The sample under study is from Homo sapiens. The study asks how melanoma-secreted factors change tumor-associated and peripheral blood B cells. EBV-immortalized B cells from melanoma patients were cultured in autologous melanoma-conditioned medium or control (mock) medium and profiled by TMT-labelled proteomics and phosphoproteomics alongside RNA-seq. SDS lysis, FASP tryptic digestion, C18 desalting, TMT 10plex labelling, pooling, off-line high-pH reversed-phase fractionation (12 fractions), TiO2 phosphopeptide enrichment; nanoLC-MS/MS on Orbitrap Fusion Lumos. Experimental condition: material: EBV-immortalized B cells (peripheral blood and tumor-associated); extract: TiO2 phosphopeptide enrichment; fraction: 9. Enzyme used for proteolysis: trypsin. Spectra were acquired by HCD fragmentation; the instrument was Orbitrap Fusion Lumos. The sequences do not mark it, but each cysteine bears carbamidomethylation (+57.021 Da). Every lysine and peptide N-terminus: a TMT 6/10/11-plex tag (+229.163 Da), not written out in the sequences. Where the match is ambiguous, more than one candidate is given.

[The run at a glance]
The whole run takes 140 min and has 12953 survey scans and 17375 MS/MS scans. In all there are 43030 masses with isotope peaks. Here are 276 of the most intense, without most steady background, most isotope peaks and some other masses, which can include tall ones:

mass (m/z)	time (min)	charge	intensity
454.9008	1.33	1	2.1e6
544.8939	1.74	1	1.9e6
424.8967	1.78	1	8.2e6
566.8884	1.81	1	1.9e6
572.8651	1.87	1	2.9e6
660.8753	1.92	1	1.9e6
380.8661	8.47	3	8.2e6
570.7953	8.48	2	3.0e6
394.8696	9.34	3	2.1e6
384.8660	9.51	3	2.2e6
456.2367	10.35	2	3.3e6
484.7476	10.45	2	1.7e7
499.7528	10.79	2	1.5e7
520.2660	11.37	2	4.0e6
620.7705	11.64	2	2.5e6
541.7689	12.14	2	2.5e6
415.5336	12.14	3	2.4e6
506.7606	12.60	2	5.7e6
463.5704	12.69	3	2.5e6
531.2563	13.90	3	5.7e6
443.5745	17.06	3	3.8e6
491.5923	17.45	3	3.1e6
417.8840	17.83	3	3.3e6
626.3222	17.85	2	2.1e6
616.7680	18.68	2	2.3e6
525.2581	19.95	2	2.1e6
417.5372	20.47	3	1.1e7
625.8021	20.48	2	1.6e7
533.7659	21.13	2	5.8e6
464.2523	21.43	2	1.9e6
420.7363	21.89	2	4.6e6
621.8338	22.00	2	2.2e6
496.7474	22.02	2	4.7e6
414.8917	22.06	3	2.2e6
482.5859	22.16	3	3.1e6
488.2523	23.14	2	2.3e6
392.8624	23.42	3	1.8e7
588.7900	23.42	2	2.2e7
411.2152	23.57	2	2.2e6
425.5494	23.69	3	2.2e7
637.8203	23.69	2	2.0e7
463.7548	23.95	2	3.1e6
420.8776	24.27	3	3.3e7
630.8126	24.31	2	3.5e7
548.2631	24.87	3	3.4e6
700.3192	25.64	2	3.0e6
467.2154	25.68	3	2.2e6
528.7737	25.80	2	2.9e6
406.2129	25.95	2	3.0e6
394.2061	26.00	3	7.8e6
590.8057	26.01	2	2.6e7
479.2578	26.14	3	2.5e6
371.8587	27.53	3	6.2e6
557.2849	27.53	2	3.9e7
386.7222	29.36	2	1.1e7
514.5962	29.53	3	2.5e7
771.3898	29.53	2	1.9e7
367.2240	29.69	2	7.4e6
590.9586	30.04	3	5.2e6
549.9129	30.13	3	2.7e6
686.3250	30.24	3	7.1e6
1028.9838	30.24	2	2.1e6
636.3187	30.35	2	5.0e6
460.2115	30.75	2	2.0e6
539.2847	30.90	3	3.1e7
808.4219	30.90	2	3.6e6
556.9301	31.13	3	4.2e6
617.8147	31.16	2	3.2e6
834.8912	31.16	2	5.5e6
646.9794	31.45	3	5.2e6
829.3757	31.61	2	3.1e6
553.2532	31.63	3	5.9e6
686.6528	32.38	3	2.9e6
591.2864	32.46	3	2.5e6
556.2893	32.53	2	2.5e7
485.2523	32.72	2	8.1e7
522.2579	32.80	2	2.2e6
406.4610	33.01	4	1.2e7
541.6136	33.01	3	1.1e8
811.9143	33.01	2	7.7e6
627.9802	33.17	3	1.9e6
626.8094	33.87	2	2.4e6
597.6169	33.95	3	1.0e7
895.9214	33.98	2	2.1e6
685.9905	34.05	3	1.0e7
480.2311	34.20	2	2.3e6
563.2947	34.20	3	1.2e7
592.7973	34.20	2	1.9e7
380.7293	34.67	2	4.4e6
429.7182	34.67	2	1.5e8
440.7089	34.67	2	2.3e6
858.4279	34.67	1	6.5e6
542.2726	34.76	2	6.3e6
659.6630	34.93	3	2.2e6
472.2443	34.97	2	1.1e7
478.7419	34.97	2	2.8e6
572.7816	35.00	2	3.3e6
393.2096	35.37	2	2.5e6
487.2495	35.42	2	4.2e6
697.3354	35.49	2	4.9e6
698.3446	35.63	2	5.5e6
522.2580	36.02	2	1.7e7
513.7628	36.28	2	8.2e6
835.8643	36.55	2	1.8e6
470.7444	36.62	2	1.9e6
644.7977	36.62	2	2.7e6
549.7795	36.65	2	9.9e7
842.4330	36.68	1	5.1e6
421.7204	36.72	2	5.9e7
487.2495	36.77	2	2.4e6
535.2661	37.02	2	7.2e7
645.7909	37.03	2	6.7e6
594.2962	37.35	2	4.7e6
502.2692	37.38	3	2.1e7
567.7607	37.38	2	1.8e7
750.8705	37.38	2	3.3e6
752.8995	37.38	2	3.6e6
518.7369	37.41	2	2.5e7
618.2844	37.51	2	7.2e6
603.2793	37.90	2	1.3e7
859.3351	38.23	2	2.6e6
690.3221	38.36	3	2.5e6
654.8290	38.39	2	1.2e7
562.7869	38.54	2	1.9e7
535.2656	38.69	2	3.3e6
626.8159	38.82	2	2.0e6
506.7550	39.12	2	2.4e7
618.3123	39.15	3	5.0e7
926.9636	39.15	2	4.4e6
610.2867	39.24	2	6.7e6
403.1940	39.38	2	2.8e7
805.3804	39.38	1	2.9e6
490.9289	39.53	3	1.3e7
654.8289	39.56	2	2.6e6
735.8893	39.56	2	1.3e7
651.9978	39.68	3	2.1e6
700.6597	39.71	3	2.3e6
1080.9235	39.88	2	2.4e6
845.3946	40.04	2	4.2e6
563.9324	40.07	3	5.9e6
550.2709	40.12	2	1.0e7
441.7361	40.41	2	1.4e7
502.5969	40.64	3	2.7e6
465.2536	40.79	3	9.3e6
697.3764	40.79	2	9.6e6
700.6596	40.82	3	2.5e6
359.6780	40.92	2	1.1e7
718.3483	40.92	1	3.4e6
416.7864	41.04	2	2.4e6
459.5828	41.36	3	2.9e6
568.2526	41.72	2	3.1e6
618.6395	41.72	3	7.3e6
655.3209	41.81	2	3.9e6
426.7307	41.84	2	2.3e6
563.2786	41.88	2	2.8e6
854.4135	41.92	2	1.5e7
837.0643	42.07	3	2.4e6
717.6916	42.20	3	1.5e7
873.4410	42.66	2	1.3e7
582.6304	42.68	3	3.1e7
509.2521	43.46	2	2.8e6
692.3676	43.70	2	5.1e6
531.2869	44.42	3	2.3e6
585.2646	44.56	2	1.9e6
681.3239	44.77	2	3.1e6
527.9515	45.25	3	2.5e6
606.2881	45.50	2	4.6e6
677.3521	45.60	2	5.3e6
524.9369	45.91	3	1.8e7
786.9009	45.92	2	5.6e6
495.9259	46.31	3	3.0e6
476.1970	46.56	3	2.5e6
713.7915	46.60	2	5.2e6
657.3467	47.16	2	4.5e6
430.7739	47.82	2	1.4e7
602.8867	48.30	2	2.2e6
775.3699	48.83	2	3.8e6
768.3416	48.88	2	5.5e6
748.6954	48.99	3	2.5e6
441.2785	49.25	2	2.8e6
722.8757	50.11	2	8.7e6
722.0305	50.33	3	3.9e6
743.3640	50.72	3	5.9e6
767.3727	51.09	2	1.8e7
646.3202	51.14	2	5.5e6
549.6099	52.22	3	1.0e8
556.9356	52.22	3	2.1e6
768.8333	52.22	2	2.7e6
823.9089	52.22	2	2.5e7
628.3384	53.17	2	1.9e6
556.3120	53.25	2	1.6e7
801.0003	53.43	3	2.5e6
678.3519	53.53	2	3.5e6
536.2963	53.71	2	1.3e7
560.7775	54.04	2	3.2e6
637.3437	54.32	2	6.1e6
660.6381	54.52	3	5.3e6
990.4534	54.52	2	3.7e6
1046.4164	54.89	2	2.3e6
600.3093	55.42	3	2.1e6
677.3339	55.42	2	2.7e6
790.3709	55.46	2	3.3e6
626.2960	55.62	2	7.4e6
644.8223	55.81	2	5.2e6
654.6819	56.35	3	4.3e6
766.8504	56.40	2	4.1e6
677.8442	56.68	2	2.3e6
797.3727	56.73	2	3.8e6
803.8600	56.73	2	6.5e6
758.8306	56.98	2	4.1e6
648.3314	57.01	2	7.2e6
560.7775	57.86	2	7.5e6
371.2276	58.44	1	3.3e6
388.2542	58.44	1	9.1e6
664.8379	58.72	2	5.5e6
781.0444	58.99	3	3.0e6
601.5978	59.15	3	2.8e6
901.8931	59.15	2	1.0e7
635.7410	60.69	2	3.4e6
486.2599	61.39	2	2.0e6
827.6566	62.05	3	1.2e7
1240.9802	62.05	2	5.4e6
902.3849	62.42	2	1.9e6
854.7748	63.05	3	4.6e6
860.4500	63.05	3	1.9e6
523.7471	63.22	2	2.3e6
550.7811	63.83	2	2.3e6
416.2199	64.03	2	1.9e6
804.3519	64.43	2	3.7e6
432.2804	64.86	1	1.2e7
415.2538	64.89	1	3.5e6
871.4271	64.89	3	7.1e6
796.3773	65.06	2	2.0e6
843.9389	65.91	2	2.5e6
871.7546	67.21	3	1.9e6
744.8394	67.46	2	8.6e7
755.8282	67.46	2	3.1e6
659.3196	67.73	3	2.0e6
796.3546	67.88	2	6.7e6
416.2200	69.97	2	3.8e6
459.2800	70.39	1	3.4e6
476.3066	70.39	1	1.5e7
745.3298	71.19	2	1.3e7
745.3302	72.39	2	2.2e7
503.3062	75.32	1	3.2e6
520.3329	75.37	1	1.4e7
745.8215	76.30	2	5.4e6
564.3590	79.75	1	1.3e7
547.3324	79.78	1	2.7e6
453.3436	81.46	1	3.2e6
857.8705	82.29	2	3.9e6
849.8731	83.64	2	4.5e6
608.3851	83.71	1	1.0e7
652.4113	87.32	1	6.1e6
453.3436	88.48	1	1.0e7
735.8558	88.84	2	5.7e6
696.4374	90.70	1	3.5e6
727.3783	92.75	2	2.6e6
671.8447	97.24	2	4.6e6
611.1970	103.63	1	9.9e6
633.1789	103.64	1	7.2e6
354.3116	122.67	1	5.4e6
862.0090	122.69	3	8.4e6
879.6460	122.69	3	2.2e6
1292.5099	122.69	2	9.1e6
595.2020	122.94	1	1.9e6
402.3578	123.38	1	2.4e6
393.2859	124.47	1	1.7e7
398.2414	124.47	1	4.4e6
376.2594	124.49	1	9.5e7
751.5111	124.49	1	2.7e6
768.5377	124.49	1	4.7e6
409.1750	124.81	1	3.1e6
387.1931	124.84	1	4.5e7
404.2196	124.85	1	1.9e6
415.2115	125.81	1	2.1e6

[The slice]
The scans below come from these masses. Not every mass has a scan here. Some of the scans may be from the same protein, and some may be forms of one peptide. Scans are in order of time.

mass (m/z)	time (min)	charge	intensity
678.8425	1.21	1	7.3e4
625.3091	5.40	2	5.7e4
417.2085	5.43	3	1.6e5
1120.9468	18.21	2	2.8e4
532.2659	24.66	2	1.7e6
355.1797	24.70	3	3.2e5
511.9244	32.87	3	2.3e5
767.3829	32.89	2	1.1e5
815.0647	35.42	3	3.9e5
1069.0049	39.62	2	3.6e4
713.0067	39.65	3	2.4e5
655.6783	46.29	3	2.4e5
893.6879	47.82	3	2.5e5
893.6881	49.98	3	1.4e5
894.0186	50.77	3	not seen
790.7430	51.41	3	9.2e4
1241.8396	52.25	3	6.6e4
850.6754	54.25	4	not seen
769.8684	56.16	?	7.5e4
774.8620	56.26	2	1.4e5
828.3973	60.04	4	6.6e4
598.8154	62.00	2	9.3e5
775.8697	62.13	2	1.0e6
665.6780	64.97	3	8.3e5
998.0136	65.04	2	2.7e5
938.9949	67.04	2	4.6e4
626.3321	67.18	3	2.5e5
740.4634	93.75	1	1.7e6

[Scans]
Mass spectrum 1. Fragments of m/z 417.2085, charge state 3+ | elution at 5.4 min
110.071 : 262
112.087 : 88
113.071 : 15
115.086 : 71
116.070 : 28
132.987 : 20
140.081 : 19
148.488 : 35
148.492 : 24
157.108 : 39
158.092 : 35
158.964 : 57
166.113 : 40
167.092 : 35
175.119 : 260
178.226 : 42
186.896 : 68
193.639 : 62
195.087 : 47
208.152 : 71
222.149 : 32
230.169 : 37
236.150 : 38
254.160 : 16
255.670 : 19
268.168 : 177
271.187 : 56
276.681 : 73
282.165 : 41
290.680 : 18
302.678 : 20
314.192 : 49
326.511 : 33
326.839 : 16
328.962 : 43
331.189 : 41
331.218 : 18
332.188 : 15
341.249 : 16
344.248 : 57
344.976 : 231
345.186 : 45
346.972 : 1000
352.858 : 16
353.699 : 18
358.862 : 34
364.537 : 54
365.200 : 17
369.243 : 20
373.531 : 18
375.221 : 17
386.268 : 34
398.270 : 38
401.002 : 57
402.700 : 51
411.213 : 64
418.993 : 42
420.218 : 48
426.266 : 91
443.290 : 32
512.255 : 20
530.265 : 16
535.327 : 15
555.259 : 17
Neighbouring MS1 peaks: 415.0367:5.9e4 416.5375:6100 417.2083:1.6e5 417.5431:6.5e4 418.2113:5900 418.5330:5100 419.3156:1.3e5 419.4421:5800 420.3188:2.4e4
Ion assignments:
- y1, 175.119
- y2, 331.218
- y2++, 166.113
- b1, 386.268
- b1++, 193.639
- b2, 443.290
- b2++, 222.149
- b3++, 290.680
- y1-H2O, 157.108
- y1-NH3, 158.092
- y2-NH3, 314.192
- b2-NH3, 426.266
- b3-NH3++, 282.165
- b5-H3PO4++, 353.699
- imm H, 110.071
- imm R-NH3, 112.087
- intact tag, 230.169
Assignment: RGHS[Phospho]GDRR
Conf.: confident
Alternative assignments: none close
From: Multiple myeloma tumor-associated protein 2 (MMTAG2, Q9BU76)

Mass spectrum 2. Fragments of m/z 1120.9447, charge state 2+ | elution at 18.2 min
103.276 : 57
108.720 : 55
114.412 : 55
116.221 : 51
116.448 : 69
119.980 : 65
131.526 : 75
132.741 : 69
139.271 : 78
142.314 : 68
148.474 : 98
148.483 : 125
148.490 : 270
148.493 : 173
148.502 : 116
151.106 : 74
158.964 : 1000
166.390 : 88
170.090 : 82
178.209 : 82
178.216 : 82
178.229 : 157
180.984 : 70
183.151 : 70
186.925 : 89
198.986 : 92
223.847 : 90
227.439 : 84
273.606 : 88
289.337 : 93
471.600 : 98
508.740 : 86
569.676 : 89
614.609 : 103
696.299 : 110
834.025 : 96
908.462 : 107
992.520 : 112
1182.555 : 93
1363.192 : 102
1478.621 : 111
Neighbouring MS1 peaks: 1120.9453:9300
Ion assignments: none made
Assignment: unidentified

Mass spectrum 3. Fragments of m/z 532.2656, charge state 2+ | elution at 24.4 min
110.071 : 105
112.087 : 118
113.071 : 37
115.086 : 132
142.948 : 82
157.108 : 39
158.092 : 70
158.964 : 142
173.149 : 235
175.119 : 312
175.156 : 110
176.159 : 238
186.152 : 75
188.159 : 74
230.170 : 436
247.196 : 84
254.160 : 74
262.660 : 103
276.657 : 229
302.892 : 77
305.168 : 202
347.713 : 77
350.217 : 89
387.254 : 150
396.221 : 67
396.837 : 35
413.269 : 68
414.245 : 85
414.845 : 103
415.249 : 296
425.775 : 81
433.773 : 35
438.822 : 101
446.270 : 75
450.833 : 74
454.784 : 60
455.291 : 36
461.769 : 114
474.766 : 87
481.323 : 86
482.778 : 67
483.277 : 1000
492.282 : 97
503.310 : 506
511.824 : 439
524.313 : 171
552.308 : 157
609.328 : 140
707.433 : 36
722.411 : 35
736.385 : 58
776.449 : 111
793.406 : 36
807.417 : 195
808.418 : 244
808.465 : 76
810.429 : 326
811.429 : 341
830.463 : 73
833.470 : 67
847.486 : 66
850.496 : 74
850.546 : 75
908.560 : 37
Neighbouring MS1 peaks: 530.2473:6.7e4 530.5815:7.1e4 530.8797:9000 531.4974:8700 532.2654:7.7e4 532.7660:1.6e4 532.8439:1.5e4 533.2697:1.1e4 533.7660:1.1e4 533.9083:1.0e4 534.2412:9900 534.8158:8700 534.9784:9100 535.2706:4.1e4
Ion assignments:
- y1, 175.119
- b3, 415.249
- b4, 552.308
- b4++, 276.657
- b5, 609.328
- b5++, 305.168
- b6, 722.411
- y1-H2O, 157.108
- y1-NH3, 158.092
- y4-H3PO4, 414.245
- b7-H3PO4++, 396.221
- a3, 387.254
- a4, 524.313
- precursor-H3PO4++, 483.277
- imm H, 110.071
- imm R-NH3, 112.087
- intact tag, 230.170
Assignment: GGAHGLS[Phospho]R
Conf.: fairly confident
Alternative assignments: none close
From: Transmembrane protein 184B (TMEM184B, Q9Y519)

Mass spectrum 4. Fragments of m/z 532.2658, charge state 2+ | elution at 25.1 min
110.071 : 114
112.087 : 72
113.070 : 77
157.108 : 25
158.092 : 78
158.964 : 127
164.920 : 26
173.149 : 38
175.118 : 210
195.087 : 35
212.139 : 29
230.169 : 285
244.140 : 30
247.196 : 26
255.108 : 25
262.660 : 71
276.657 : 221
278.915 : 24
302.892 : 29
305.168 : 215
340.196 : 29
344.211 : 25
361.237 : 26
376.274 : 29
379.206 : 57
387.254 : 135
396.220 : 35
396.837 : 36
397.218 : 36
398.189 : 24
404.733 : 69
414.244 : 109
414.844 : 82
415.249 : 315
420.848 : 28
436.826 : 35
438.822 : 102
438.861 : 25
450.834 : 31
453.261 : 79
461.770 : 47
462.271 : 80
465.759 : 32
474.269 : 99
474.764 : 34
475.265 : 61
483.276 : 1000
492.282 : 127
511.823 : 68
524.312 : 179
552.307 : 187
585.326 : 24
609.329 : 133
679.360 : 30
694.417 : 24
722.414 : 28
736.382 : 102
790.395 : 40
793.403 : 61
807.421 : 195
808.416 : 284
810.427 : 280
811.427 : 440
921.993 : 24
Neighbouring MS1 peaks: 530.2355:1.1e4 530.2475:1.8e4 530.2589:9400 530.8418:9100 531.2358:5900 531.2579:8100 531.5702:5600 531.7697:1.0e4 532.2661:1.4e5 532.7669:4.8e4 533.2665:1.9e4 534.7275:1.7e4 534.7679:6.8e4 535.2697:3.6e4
The same precursor as scan 3. Recurring here: scan 3's b3, b4, b4++, b5, b5++, b6 and y1.
Ion assignments:
- y1, 175.118
- b2, 344.211
- b3, 415.249
- b4, 552.307
- b4++, 276.657
- b5, 609.329
- b5++, 305.168
- b6, 722.414
- y1-H2O, 157.108
- y1-NH3, 158.092
- y2-H3PO4, 244.140
- y4-H3PO4, 414.244
- y7-H3PO4, 679.360
- b7-H3PO4++, 396.220
- a3, 387.254
- a4, 524.312
- a6, 694.417
- precursor-H3PO4++, 483.276
- HG internal, 195.087
- AHGL internal, 379.206
- imm H, 110.071
- imm R-NH3, 112.087
- intact tag, 230.169
Assignment: GGAHGLS[Phospho]R
Conf.: confident
Alternative assignments: none close
From: Transmembrane protein 184B (TMEM184B, Q9Y519)

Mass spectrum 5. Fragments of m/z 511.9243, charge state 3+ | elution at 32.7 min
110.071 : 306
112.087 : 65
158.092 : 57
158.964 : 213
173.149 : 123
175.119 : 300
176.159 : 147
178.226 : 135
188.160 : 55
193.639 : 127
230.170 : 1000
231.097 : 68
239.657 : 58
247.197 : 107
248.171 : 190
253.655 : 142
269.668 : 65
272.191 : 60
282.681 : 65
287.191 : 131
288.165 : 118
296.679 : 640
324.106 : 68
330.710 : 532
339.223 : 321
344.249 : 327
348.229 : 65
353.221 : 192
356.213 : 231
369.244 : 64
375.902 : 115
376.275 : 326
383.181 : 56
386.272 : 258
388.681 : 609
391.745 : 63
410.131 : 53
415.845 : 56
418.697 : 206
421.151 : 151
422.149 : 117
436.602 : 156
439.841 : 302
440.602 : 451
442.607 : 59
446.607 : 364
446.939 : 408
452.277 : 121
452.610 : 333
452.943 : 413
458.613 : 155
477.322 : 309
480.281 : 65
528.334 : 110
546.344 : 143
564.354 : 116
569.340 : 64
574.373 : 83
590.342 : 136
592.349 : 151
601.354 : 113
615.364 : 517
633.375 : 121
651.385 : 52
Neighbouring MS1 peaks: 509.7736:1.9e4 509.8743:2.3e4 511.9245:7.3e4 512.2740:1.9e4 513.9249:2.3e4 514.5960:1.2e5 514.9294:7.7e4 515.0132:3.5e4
Ion assignments:
- y1, 376.275
- y2, 477.322
- y3, 564.354
- y3++, 282.681
- b1, 386.272
- b1++, 193.639
- y3-H2O, 546.344
- y4-H3PO4, 633.375
- b2-NH3++, 253.655
- b3-H3PO4, 592.349
- b3-H3PO4++, 296.679
- b4-H3PO4++, 353.221
- imm H, 110.071
- imm R-NH3, 112.087
- intact tag, 230.170
Assignment: RHS[Phospho]LS[Phospho]STK
Conf.: fairly confident
Alternative assignments: RHS[Phospho]LSS[Phospho]TK, doubtful
From: Huntingtin (HTT, P42858)

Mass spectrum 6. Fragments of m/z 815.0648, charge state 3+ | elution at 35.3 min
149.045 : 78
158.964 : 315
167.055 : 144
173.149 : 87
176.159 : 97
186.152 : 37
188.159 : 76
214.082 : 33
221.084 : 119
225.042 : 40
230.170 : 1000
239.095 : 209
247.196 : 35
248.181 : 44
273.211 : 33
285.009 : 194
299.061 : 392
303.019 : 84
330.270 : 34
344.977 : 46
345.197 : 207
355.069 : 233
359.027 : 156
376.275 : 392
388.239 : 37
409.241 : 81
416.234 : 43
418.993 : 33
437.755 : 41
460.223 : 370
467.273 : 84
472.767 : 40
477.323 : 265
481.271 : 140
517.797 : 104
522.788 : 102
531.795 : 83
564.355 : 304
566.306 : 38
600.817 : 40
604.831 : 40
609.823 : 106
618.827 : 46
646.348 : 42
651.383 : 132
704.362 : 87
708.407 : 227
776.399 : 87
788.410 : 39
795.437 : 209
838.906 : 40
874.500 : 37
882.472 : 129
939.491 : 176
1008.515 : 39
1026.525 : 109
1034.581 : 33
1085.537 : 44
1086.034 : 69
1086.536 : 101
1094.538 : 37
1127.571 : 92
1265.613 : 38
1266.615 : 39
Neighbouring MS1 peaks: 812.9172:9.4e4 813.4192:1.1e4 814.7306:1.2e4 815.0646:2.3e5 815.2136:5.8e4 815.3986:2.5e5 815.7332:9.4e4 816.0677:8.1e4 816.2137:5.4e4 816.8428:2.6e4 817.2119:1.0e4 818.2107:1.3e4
Ion assignments:
- y1, 376.275
- y2, 477.323
- y3, 564.355
- y4, 651.383
- y5, 708.407
- y6, 795.437
- y7, 882.472
- y8, 939.491
- y9, 1026.525
- y10, 1127.571
- b1, 345.197
- b2, 460.223
- b3++, 409.241
- b4, 874.500
- b4++, 437.755
- b5++, 481.271
- y9-H2O, 1008.515
- b6-H3PO4++, 522.788
- b7-H3PO4++, 566.306
- b8-H3PO4++, 609.823
- intact tag, 230.170
Assignment: DDKGST[Phospho]SSTSGSSGSSTK
Conf.: tentative
Alternative assignments: DDKGSTS[Phospho]STSGSSGSSTK, tentative; DDKGS[Phospho]TSSTSGSSGSSTK, doubtful; DDKGSTSS[Phospho]TSGSSGSSTK, doubtful
From: SAFB-like transcription modulator (SLTM, Q9NWH9)

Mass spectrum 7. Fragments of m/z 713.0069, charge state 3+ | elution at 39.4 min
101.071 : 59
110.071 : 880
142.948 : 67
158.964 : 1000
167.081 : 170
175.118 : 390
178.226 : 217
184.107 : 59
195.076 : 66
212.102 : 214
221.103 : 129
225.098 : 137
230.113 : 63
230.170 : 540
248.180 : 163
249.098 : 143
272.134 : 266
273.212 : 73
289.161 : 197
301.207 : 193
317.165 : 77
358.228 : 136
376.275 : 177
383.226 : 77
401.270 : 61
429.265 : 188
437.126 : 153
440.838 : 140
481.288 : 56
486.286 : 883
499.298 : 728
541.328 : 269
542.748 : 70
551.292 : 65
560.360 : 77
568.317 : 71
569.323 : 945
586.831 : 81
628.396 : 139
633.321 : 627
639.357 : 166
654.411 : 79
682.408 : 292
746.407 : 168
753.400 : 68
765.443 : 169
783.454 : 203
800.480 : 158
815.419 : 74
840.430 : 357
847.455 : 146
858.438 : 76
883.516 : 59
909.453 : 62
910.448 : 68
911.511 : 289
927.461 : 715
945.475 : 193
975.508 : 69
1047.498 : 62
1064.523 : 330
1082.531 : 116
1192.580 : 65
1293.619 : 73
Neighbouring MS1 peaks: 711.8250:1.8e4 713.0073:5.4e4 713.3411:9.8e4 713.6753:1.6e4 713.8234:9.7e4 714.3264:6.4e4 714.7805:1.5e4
Ion assignments:
- y1, 175.118
- y2, 289.161
- y4, 499.298
- b1, 301.207
- b2, 358.228
- b3, 429.265
- b4, 486.286
- b5, 633.321
- b6, 746.407
- b7, 847.455
- b8, 975.508
- y2-NH3, 272.134
- y4-H2O, 481.288
- y5-H3PO4, 568.317
- y6-H3PO4, 639.357
- y7-H3PO4, 753.400
- y8-H3PO4, 840.430
- y9-H3PO4, 927.461
- y10-H3PO4, 1064.523
- y11-H3PO4, 1192.580
- y12-H3PO4, 1293.619
- b5-CH4SO, 569.323
- b6-CH4SO, 682.408
- b7-CH4SO, 783.454
- b8-CH4SO, 911.511
- a1, 273.212
- a3, 401.270
- TQ-H2O internal, 212.102
- HS internal, 225.098
- TQ internal, 230.113
- imm Q, 101.071
- imm H, 110.071
- intact tag, 230.170
Assignment: AGAGM[Oxidation]ITQHSSNAS[Phospho]PINR
Conf.: confident
Alternative assignments: none close
From: SAFB-like transcription modulator (SLTM, Q9NWH9)

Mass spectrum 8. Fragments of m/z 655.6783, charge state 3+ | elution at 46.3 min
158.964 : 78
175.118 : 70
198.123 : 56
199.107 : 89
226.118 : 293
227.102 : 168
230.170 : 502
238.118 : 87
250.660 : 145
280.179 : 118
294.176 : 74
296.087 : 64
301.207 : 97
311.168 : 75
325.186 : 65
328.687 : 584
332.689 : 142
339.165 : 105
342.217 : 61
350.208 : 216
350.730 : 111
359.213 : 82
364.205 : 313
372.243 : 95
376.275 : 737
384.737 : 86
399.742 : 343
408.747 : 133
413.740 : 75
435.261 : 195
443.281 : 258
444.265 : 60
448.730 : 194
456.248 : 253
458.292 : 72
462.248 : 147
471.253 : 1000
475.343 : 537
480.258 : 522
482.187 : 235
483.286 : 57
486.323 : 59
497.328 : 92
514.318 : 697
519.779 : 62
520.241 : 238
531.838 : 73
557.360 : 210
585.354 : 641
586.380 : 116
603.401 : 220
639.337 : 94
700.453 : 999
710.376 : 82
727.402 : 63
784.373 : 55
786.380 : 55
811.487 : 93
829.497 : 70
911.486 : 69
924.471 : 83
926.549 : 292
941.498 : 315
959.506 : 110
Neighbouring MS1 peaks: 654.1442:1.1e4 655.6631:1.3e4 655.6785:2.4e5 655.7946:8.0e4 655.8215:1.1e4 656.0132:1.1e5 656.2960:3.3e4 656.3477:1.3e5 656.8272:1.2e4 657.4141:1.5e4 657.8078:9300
Ion assignments:
- y1, 376.275
- y2, 475.343
- y3, 603.401
- y4, 700.453
- y4++, 350.730
- y5, 829.497
- y6, 926.549
- b2++, 250.660
- b3++, 294.176
- b7++, 520.241
- y3-NH3, 586.380
- y4-NH3++, 342.217
- y5-H2O, 811.487
- b2-NH3, 483.286
- b4-H3PO4++, 328.687
- b5-H3PO4, 727.402
- b5-H3PO4++, 364.205
- b6-H3PO4++, 413.740
- b7-H3PO4, 941.498
- b7-H3PO4++, 471.253
- b8-H3PO4++, 519.779
- b12-H2O++, 786.380
- PQ-CO internal, 198.123
- PE-CO internal, 199.107
- PQ internal, 226.118
- PE internal, 227.102
- PQV internal, 325.186
- intact tag, 230.170
Assignment: NRSS[Phospho]AVDPEPQVK
Conf.: fairly confident
Alternative assignments: NRS[Phospho]SAVDPEPQVK, doubtful
From: Heterochromatin protein 1-binding protein 3 (HP1BP3, Q5SSJ5)

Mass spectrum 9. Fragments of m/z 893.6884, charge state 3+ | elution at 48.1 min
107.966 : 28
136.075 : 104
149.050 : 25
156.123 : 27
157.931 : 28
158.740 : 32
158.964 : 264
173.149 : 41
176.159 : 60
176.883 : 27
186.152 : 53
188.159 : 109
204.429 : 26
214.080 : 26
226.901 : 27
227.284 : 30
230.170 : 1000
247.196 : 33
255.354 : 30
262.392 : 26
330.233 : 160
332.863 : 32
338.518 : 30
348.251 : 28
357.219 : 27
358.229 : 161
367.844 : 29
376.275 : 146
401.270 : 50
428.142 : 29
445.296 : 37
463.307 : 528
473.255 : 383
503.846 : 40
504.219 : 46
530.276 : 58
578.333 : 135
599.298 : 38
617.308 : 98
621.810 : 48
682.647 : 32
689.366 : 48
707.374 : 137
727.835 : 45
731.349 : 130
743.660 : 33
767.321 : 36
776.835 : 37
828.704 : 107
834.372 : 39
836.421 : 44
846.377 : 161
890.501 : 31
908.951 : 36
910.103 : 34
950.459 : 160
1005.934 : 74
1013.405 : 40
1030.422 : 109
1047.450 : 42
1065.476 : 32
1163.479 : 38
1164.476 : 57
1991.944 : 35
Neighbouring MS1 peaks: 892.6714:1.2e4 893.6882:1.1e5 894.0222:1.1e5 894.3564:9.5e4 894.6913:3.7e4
Ion assignments:
- y1, 376.275
- y2, 463.307
- y3, 578.333
- y4, 707.374
- y5, 836.421
- y6, 950.459
- b1, 358.229
- b2, 473.255
- b3, 530.276
- b4, 617.308
- b5, 731.349
- b6, 846.377
- y2-H2O, 445.296
- y4-H2O, 689.366
- y10-H3PO4++, 767.321
- b4-H2O, 599.298
- b8-H2O, 1030.422
- a1, 330.233
- imm Y, 136.075
- intact tag, 230.170
Assignment: QN[Deamidated]GSNDSDRY[Phospho]S[Phospho]DNEEDSK
Conf.: fairly confident
Alternative assignments: none close
From: Lamina-associated polypeptide 2, isoforms beta/gamma (TMPO, P42167)

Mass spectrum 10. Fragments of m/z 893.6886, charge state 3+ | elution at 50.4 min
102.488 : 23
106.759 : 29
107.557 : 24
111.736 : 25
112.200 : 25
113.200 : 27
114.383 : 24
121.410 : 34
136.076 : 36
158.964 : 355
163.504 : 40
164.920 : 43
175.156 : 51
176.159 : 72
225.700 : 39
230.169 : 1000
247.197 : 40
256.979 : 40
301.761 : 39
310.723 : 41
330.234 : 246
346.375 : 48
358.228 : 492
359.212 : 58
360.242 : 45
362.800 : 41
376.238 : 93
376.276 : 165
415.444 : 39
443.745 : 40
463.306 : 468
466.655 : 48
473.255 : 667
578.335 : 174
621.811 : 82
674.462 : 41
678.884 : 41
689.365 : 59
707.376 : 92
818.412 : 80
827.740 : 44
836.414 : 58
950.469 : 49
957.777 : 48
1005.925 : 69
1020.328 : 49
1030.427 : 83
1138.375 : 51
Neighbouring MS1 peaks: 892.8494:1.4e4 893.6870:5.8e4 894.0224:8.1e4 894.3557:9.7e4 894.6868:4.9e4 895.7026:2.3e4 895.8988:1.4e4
Same precursor as scan 9, but 2 min later. A modification may sit on another residue here, which would move the fragments between the two sites. Shared peaks include scan 9's b1, b2, y1, y2, y3, y4, y5 and y6.
Ion assignments:
- y1, 376.276
- y2, 463.306
- y3, 578.335
- y4, 707.376
- y5, 836.414
- y6, 950.469
- b1, 358.228
- b2, 473.255
- y4-H2O, 689.365
- y5-H2O, 818.412
- a1, 330.234
- imm Y, 136.076
- intact tag, 230.169
Assignment: QN[Deamidated]GS[Phospho]NDS[Phospho]DRYSDNEEDSK
Conf.: leaning
Alternative assignments: none close
From: Lamina-associated polypeptide 2, isoforms beta/gamma (TMPO, P42167), if the peptide is right

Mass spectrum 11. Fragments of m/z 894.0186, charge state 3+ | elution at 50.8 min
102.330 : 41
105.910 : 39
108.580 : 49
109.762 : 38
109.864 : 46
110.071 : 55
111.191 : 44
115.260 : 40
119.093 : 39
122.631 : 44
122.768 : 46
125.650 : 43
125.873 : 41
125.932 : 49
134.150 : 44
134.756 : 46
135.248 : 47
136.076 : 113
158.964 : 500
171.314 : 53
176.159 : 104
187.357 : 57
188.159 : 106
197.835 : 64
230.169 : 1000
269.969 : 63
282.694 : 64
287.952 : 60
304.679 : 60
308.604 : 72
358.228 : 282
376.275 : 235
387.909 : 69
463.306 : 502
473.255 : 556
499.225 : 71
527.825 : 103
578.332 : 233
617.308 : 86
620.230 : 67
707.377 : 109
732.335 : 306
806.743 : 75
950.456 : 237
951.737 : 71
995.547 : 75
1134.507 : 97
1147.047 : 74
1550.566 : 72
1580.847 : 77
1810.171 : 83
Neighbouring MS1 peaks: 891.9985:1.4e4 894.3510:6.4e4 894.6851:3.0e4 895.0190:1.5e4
Ion assignments:
- y1, 376.275
- y2, 463.306
- y3, 578.332
- y4, 707.377
- y6, 950.456
- b1, 358.228
- b2, 473.255
- y8-H2O, 1134.507
- imm Y, 136.076
- intact tag, 230.169
Assignment: QN[Deamidated]GS[Phospho]NDS[Phospho]DRYSDNEEDSK picked at isotope +1
Conf.: fairly confident
Alternative assignments: none close
From: Lamina-associated polypeptide 2, isoforms beta/gamma (TMPO, P42167)

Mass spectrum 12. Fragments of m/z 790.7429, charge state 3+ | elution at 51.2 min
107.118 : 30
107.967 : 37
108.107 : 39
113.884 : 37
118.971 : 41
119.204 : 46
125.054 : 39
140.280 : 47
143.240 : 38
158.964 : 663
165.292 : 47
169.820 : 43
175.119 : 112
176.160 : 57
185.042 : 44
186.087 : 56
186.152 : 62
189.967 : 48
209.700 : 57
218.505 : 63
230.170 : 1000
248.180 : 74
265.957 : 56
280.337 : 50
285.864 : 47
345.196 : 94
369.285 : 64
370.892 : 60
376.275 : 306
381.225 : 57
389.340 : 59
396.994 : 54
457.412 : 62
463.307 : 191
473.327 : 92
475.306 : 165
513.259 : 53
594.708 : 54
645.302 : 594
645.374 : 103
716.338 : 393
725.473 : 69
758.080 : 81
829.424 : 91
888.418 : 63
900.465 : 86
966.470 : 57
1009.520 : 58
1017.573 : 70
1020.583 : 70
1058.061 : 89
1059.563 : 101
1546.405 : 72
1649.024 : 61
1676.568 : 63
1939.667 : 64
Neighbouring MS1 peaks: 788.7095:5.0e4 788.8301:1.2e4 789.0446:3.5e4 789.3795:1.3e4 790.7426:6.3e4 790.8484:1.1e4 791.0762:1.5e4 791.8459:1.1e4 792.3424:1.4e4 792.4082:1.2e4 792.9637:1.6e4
Ion assignments:
- y1, 376.275
- y2, 463.307
- y4++, 475.306
- b1, 345.196
- b4, 645.302
- b5, 716.338
- b6, 829.424
- b7, 900.465
- precursor-H3PO4+++, 758.080
- intact tag, 230.170
Assignment: DGQDAIAQS[Phospho]PEKESK
Conf.: confident
Alternative assignments: none close
From: SAFB-like transcription modulator (SLTM, Q9NWH9)

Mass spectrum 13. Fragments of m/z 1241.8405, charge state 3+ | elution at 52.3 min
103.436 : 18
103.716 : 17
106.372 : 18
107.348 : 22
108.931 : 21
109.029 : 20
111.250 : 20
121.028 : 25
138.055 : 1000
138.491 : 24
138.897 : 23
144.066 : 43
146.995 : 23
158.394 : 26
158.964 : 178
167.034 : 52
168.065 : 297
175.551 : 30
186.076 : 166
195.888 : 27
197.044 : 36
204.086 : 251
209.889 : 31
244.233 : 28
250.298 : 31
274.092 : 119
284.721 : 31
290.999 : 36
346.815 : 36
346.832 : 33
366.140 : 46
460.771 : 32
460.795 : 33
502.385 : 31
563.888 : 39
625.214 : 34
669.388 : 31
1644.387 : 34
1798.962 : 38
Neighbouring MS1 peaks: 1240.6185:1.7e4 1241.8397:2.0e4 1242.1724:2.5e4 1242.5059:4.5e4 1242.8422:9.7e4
Ion assignments: none made
Assignment: no peptide assigned

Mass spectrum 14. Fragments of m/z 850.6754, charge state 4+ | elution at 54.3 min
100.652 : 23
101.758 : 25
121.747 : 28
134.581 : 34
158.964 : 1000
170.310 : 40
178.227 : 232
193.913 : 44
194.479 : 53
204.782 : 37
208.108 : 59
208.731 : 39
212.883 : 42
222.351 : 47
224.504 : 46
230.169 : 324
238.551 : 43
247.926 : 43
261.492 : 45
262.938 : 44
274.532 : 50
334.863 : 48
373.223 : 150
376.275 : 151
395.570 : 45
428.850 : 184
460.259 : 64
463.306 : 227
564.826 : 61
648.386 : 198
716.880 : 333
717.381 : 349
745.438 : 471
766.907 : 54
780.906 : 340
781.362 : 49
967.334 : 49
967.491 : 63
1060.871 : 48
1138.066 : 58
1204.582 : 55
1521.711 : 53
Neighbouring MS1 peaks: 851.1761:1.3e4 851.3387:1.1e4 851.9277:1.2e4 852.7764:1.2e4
Ion assignments:
- y1, 376.275
- y2, 463.306
- y4, 648.386
- y5, 745.438
- y5++, 373.223
- b2, 460.259
- b8++, 716.880
- b9++, 780.906
- intact tag, 230.169
- b8++ isotope, 717.381
Assignment: TEIKEEEDQPSTSATQSS[Phospho]PAPGQSK
Conf.: tentative
Alternative assignments: TEIKEEEDQPSTSATQS[Phospho]SPAPGQSK, doubtful; TEIKEEEDQPSTS[Phospho]ATQSSPAPGQSK, doubtful; TEIKEEEDQPS[Phospho]TSATQSSPAPGQSK, doubtful
From: Histone acetyltransferase p300 (EP300, Q09472), if the peptide is right

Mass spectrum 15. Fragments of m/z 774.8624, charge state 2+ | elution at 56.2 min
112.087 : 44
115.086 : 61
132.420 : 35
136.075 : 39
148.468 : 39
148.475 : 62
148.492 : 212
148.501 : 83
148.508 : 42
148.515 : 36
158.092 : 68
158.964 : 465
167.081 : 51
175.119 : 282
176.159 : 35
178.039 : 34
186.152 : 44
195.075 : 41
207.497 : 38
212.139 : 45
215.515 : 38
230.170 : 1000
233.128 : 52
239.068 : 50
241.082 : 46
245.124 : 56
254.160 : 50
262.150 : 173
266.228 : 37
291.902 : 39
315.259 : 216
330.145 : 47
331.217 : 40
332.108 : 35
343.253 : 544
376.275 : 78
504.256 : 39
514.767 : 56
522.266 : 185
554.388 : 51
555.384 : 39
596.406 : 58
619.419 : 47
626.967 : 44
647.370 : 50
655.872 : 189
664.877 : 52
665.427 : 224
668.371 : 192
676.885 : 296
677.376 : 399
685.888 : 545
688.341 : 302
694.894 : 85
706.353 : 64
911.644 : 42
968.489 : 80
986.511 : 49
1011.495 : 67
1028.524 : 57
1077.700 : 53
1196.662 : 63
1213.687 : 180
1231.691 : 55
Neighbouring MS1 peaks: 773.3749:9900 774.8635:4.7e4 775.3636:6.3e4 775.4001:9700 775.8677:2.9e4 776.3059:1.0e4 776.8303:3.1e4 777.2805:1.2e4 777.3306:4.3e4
Ion assignments:
- y1, 175.119
- y2, 262.150
- y4, 522.266
- b1, 343.253
- b3, 596.406
- y1-NH3, 158.092
- y2-NH3, 245.124
- y4-H2O, 504.256
- y6-H3PO4, 688.341
- b4-H3PO4, 665.427
- a1, 315.259
- imm R-NH3, 112.087
- imm Y, 136.075
- intact tag, 230.170
Assignment: LPRS[Phospho]PS[Phospho]PYSR
Conf.: confident
Alternative assignments: none close
From: Cyclin-dependent kinase 13 (CDK13, Q14004)

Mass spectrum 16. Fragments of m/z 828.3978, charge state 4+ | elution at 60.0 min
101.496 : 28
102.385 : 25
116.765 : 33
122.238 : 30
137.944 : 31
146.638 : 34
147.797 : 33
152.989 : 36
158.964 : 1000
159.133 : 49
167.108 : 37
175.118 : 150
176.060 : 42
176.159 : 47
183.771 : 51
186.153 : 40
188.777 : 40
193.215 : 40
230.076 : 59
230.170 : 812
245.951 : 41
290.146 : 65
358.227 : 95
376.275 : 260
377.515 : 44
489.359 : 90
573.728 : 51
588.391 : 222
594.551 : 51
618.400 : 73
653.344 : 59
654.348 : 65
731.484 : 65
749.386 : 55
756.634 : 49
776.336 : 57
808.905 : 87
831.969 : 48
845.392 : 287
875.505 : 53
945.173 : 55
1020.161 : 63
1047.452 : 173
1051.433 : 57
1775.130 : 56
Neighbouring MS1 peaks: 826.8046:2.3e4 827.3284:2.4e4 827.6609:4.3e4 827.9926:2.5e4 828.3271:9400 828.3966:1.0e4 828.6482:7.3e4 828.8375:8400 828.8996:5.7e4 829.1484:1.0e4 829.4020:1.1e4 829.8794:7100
Ion assignments:
- y1, 376.275
- y2, 489.359
- y3, 618.400
- y4, 731.484
- y6++, 588.391
- y10++, 831.969
- b1, 358.227
- b6, 845.392
- b8, 1047.452
- intact tag, 230.170
Assignment: QNGSNDSDRY[Phospho]SDNEEDSKIELK
Conf.: tentative
Alternative assignments: QNGSNDSDRYS[Phospho]DNEEDSKIELK, doubtful
From: Lamina-associated polypeptide 2, isoforms beta/gamma (TMPO, P42167)

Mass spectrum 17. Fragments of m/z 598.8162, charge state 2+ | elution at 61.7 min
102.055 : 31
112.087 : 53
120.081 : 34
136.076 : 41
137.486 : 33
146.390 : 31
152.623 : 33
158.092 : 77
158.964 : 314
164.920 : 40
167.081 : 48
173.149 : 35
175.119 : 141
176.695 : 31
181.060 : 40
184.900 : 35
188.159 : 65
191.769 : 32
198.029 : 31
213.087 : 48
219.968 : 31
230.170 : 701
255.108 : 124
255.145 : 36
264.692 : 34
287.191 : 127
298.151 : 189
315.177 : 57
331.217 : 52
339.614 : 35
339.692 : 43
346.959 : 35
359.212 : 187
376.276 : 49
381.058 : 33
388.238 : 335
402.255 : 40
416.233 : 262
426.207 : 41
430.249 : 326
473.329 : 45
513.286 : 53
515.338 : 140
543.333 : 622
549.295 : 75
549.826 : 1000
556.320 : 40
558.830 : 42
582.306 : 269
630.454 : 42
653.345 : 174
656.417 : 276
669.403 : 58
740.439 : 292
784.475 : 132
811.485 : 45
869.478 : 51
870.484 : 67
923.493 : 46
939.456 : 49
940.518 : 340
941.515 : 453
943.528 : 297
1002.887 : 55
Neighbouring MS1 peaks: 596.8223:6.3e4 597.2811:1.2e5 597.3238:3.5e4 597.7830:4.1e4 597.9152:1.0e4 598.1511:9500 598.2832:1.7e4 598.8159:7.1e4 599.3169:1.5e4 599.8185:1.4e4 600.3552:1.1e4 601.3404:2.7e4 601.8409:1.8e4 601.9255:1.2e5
Ion assignments:
- y1, 175.119
- b1, 359.212
- b2, 430.249
- b3, 543.333
- b4, 656.417
- b5, 784.475
- y1-NH3, 158.092
- y3-H3PO4, 315.177
- y5-H3PO4, 556.320
- y6-H3PO4, 669.403
- y7-H3PO4, 740.439
- a1, 331.217
- a2, 402.255
- a3, 515.338
- precursor-H3PO4++, 549.826
- imm E, 102.055
- imm R-NH3, 112.087
- intact tag, 230.170
Assignment: EALLQAS[Phospho]R
Conf.: confident
Alternative assignments: none close
From: Moesin (MSN, P26038)

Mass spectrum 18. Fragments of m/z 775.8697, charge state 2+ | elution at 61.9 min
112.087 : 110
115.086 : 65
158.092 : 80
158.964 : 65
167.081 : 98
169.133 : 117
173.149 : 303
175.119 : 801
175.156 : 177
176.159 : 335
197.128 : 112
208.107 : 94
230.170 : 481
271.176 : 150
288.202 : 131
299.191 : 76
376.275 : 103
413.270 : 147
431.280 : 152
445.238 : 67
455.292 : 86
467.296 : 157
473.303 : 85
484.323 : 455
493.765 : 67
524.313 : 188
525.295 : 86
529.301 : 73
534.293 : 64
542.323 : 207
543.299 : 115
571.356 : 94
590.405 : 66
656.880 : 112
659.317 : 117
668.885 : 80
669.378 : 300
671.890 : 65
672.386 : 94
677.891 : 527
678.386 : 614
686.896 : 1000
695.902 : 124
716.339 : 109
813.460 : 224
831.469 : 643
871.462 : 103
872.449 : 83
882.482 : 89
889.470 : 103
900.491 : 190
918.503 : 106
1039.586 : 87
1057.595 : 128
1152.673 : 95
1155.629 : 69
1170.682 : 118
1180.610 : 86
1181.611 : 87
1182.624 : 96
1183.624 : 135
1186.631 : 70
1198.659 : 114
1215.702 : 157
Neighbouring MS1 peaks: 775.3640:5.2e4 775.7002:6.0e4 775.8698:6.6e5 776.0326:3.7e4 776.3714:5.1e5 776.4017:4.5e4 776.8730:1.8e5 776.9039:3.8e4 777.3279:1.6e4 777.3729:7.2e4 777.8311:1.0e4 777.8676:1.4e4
Ion assignments:
- y1, 175.119
- y2, 288.202
- y4, 484.323
- y5, 571.356
- y7, 831.469
- y1-NH3, 158.092
- y2-NH3, 271.176
- y4-NH3, 467.296
- y7-H2O, 813.460
- y8-H3PO4, 900.491
- b2-H3PO4, 455.292
- imm R-NH3, 112.087
- intact tag, 230.170
Assignment: S[Phospho]RS[Phospho]PYSPVLR
Conf.: leaning
Alternative assignments: S[Phospho]RSPYS[Phospho]PVLR, doubtful
From: Cyclin-dependent kinase 13 (CDK13, Q14004)

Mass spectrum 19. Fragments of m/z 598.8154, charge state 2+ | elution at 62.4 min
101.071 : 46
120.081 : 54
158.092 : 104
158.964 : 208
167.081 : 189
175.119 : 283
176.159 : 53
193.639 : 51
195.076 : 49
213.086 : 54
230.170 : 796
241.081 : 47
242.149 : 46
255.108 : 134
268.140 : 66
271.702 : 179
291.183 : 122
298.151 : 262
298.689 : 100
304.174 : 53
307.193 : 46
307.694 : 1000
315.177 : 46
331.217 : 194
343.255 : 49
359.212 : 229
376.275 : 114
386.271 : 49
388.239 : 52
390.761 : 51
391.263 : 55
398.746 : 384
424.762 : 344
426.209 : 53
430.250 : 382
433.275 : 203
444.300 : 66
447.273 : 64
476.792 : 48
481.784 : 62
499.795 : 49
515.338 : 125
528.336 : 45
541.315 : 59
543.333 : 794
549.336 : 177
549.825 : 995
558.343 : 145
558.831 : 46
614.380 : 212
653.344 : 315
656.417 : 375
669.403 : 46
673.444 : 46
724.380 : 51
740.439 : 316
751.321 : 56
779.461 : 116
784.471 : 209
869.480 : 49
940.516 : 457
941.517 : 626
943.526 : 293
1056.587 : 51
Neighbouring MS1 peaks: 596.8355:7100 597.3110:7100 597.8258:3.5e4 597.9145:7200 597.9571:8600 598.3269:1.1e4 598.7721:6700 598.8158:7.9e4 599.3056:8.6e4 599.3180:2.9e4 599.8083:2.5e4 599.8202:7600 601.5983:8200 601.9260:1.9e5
The same precursor as scan 17. The peaks in common include scan 17's b1, b2, b3, b4, b5 and y1.
Ion assignments:
- y1, 175.119
- b1, 359.212
- b2, 430.250
- b3, 543.333
- b4, 656.417
- b5, 784.471
- y1-NH3, 158.092
- y3-H3PO4, 315.177
- y6-H3PO4, 669.403
- y7-H3PO4, 740.439
- a1, 331.217
- a3, 515.338
- precursor-H3PO4++, 549.825
- imm Q, 101.071
- intact tag, 230.170
Assignment: EALLQAS[Phospho]R
Conf.: confident
Alternative assignments: none close
From: Moesin (MSN, P26038)

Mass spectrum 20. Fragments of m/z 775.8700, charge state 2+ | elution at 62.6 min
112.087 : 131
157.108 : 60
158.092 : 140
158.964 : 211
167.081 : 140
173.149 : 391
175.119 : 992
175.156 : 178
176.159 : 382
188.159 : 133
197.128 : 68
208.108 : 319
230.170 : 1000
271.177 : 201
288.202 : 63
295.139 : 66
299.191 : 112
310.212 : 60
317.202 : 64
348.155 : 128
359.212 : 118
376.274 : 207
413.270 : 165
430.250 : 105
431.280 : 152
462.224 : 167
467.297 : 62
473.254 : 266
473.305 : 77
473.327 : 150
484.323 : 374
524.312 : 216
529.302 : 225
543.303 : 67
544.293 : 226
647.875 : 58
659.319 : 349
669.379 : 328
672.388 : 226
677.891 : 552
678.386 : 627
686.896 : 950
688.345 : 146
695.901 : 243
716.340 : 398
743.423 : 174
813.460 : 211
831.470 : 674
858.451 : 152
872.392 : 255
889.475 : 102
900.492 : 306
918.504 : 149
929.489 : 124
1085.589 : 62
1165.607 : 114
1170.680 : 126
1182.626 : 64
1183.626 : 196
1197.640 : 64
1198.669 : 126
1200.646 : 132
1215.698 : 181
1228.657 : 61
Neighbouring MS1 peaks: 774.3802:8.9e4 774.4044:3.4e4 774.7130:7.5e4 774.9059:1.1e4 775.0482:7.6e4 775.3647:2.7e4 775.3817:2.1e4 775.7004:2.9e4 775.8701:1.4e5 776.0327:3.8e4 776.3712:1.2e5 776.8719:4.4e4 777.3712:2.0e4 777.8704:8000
Ion assignments:
- y1, 175.119
- y2, 288.202
- y4, 484.323
- b1, 317.202
- b2, 473.305
- y1-H2O, 157.108
- y1-NH3, 158.092
- y2-NH3, 271.177
- y4-NH3, 467.297
- y7-H3PO4, 813.460
- imm R-NH3, 112.087
- intact tag, 230.170
Assignment: SRS[Phospho]PYS[Phospho]PVLR
Conf.: tentative
Alternative assignments: S[Phospho]RS[Phospho]PYSPVLR, doubtful; S[Phospho]RSPYS[Phospho]PVLR, doubtful
From: Cyclin-dependent kinase 13 (CDK13, Q14004)

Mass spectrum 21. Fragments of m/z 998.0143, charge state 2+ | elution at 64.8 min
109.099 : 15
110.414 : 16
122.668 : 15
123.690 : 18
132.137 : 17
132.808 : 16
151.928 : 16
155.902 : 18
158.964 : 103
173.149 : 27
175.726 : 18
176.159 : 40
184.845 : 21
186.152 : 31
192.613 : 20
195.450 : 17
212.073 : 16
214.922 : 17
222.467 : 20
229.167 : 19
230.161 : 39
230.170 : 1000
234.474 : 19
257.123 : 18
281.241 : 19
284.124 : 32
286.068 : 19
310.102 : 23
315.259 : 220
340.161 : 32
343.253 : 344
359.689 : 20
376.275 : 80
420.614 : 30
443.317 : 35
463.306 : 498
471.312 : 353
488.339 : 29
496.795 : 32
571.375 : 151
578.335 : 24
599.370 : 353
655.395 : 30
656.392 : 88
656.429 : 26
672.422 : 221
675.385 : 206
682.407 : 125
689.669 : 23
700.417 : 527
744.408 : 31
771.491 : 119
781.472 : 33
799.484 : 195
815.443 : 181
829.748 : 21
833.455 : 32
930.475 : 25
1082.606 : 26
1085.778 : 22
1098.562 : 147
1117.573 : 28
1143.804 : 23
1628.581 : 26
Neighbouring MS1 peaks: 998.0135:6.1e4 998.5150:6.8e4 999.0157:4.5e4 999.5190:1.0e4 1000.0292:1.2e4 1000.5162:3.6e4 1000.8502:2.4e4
Ion assignments:
- y1, 376.275
- y2, 463.306
- y3, 578.335
- y4, 675.385
- b1, 343.253
- b2, 471.312
- b3, 599.370
- b4, 700.417
- b5, 799.484
- b8, 1082.606
- y5-H3PO4, 744.408
- y6-H3PO4, 815.443
- y7-H3PO4, 930.475
- y9-H3PO4, 1098.562
- b4-H2O, 682.407
- b5-H2O, 781.472
- a1, 315.259
- a2, 443.317
- a3, 571.375
- a4, 672.422
- a5, 771.491
- QQ internal, 257.123
- PAD internal, 284.124
- intact tag, 230.170
Assignment: LQQTVPADAS[Phospho]PDSK
Conf.: confident
Alternative assignments: none close
From: E3 ubiquitin-protein ligase Topors (TOPORS, Q9NS56)

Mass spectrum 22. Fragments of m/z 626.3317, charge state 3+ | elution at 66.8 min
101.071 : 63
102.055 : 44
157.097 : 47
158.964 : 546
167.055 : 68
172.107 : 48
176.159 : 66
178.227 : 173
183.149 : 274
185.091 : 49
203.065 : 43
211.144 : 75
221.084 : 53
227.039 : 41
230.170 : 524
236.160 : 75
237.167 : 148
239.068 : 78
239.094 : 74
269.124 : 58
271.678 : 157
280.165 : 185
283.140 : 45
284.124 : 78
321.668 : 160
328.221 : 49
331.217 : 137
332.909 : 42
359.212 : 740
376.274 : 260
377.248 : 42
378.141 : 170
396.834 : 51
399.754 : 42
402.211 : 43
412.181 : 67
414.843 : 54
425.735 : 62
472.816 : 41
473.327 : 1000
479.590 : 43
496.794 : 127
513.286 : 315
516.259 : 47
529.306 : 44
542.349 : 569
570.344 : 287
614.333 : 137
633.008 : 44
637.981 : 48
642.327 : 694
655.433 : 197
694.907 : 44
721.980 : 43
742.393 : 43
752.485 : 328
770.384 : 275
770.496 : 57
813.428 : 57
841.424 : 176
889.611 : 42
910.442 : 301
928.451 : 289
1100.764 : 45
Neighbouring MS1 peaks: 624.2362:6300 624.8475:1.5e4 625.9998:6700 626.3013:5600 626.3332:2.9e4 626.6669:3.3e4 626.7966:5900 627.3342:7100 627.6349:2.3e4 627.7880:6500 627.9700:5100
Ion assignments:
- y1, 376.274
- y2, 473.327
- y2++, 237.167
- y5++, 425.735
- b1, 359.212
- b3, 513.286
- b4, 642.327
- b5, 770.384
- b6, 841.424
- b7, 928.451
- y3-H3PO4, 542.349
- y3-H3PO4++, 271.678
- y4-H3PO4, 655.433
- y4-H3PO4++, 328.221
- y5-H3PO4, 752.485
- b7-H2O, 910.442
- a1, 331.217
- a4, 614.333
- a5, 742.393
- a6, 813.428
- PL-CO internal, 183.149
- PL internal, 211.144
- PGE internal, 284.124
- PLS[Phospho] internal, 378.141
- PGEQ internal, 412.181
- imm Q, 101.071
- imm E, 102.055
- intact tag, 230.170
Assignment: EPGEQASVPLS[Phospho]PK
Conf.: confident
Alternative assignments: none close
From: Huntingtin (HTT, P42858)

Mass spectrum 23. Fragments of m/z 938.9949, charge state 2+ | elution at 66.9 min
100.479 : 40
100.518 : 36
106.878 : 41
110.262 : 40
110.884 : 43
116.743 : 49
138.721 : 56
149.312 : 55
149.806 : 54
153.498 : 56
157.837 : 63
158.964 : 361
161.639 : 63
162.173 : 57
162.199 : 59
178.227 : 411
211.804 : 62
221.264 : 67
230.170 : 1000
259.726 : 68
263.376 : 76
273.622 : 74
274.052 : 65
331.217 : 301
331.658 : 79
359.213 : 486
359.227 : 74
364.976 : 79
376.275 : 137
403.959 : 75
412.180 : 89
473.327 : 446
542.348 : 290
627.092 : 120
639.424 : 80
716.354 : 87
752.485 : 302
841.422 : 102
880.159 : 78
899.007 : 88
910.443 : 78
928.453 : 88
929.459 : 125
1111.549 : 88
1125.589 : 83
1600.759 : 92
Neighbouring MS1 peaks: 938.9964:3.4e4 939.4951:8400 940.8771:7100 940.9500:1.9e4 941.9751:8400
The same neutral mass as scan 22, at another charge and at about the same time. Shared peaks include scan 22's b1, b6, b7, y1 and y2.
Ion assignments:
- y1, 376.275
- y2, 473.327
- b1, 359.213
- b6, 841.422
- b7, 928.453
- y3-H3PO4, 542.348
- y5-H3PO4, 752.485
- b7-H2O, 910.443
- a1, 331.217
- PGEQ internal, 412.180
- intact tag, 230.170
Assignment: EPGEQASVPLS[Phospho]PK
Conf.: confident
Alternative assignments: none close
From: Huntingtin (HTT, P42858)

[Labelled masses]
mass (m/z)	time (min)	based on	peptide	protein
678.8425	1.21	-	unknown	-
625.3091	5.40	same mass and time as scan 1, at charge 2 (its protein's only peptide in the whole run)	RGHS[Phospho]GDRR	MMTAG2 (rests on one peptide)
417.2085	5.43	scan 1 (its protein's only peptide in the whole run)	RGHS[Phospho]GDRR	MMTAG2 (rests on one peptide)
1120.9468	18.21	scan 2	unknown	-
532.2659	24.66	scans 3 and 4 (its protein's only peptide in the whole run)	GGAHGLS[Phospho]R	TMEM184B (rests on one peptide)
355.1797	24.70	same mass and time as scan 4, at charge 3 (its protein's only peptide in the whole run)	GGAHGLS[Phospho]R	TMEM184B (rests on one peptide)
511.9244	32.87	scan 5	RHS[Phospho]LS[Phospho]STK (site uncertain)	HTT
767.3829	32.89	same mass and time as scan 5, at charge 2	RHS[Phospho]LS[Phospho]STK (site uncertain)	HTT
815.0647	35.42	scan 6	DDKGST[Phospho]SSTSGSSGSSTK (site uncertain)	SLTM
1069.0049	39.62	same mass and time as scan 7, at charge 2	AGAGM[Oxidation]ITQHSSNAS[Phospho]PINR	SLTM
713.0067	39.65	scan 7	AGAGM[Oxidation]ITQHSSNAS[Phospho]PINR	SLTM
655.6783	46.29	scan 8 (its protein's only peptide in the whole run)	NRSS[Phospho]AVDPEPQVK (site uncertain)	HP1BP3 (rests on one peptide)
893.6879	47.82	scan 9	QN[Deamidated]GSNDSDRY[Phospho]S[Phospho]DNEEDSK	TMPO
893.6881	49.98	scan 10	QN[Deamidated]GS[Phospho]NDS[Phospho]DRYSDNEEDSK (uncertain)	TMPO, if the peptide is right
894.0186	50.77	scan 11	QN[Deamidated]GS[Phospho]NDS[Phospho]DRYSDNEEDSK picked at isotope +1	TMPO
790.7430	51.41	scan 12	DGQDAIAQS[Phospho]PEKESK	SLTM
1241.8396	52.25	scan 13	unknown	-
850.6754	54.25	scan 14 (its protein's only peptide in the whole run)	TEIKEEEDQPSTSATQSS[Phospho]PAPGQSK (only a guess)	EP300, if the peptide is right (rests on one peptide)
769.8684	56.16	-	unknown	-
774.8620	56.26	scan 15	LPRS[Phospho]PS[Phospho]PYSR	CDK13
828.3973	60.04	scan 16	QNGSNDSDRY[Phospho]SDNEEDSKIELK (site uncertain)	TMPO
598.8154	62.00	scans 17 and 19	EALLQAS[Phospho]R	MSN
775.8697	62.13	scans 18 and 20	S[Phospho]RS[Phospho]PYSPVLR (site uncertain)	CDK13
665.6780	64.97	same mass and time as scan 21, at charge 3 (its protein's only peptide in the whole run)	LQQTVPADAS[Phospho]PDSK	TOPORS (rests on one peptide)
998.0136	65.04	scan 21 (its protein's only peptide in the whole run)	LQQTVPADAS[Phospho]PDSK	TOPORS (rests on one peptide)
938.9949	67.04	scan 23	EPGEQASVPLS[Phospho]PK	HTT
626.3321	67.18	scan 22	EPGEQASVPLS[Phospho]PK	HTT
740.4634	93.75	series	probably an ethoxylated polymer, in a series with steps of C2H4O	-

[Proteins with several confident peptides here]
- Scans 5, 22 and 23: 2 peptides of Huntingtin (HTT, P42858). These scans cover residues 1189-1201 and 1860-1867 of its 3142 residues.
- Scans 6, 7 and 12: 3 peptides of SAFB-like transcription modulator (SLTM, Q9NWH9). These scans cover residues 281-295, 367-384 and 989-1006 of its 1034 residues.
- Scans 9, 11 and 16: 2 peptides of Lamina-associated polypeptide 2, isoforms beta/gamma (TMPO, P42167). These scans cover residues 174-195 of its 454 residues. Scan 10 may belong here too.
- Scans 15, 18 and 20: 2 peptides of Cyclin-dependent kinase 13 (CDK13, Q14004). These scans cover residues 355-364 and 395-404 of its 1512 residues.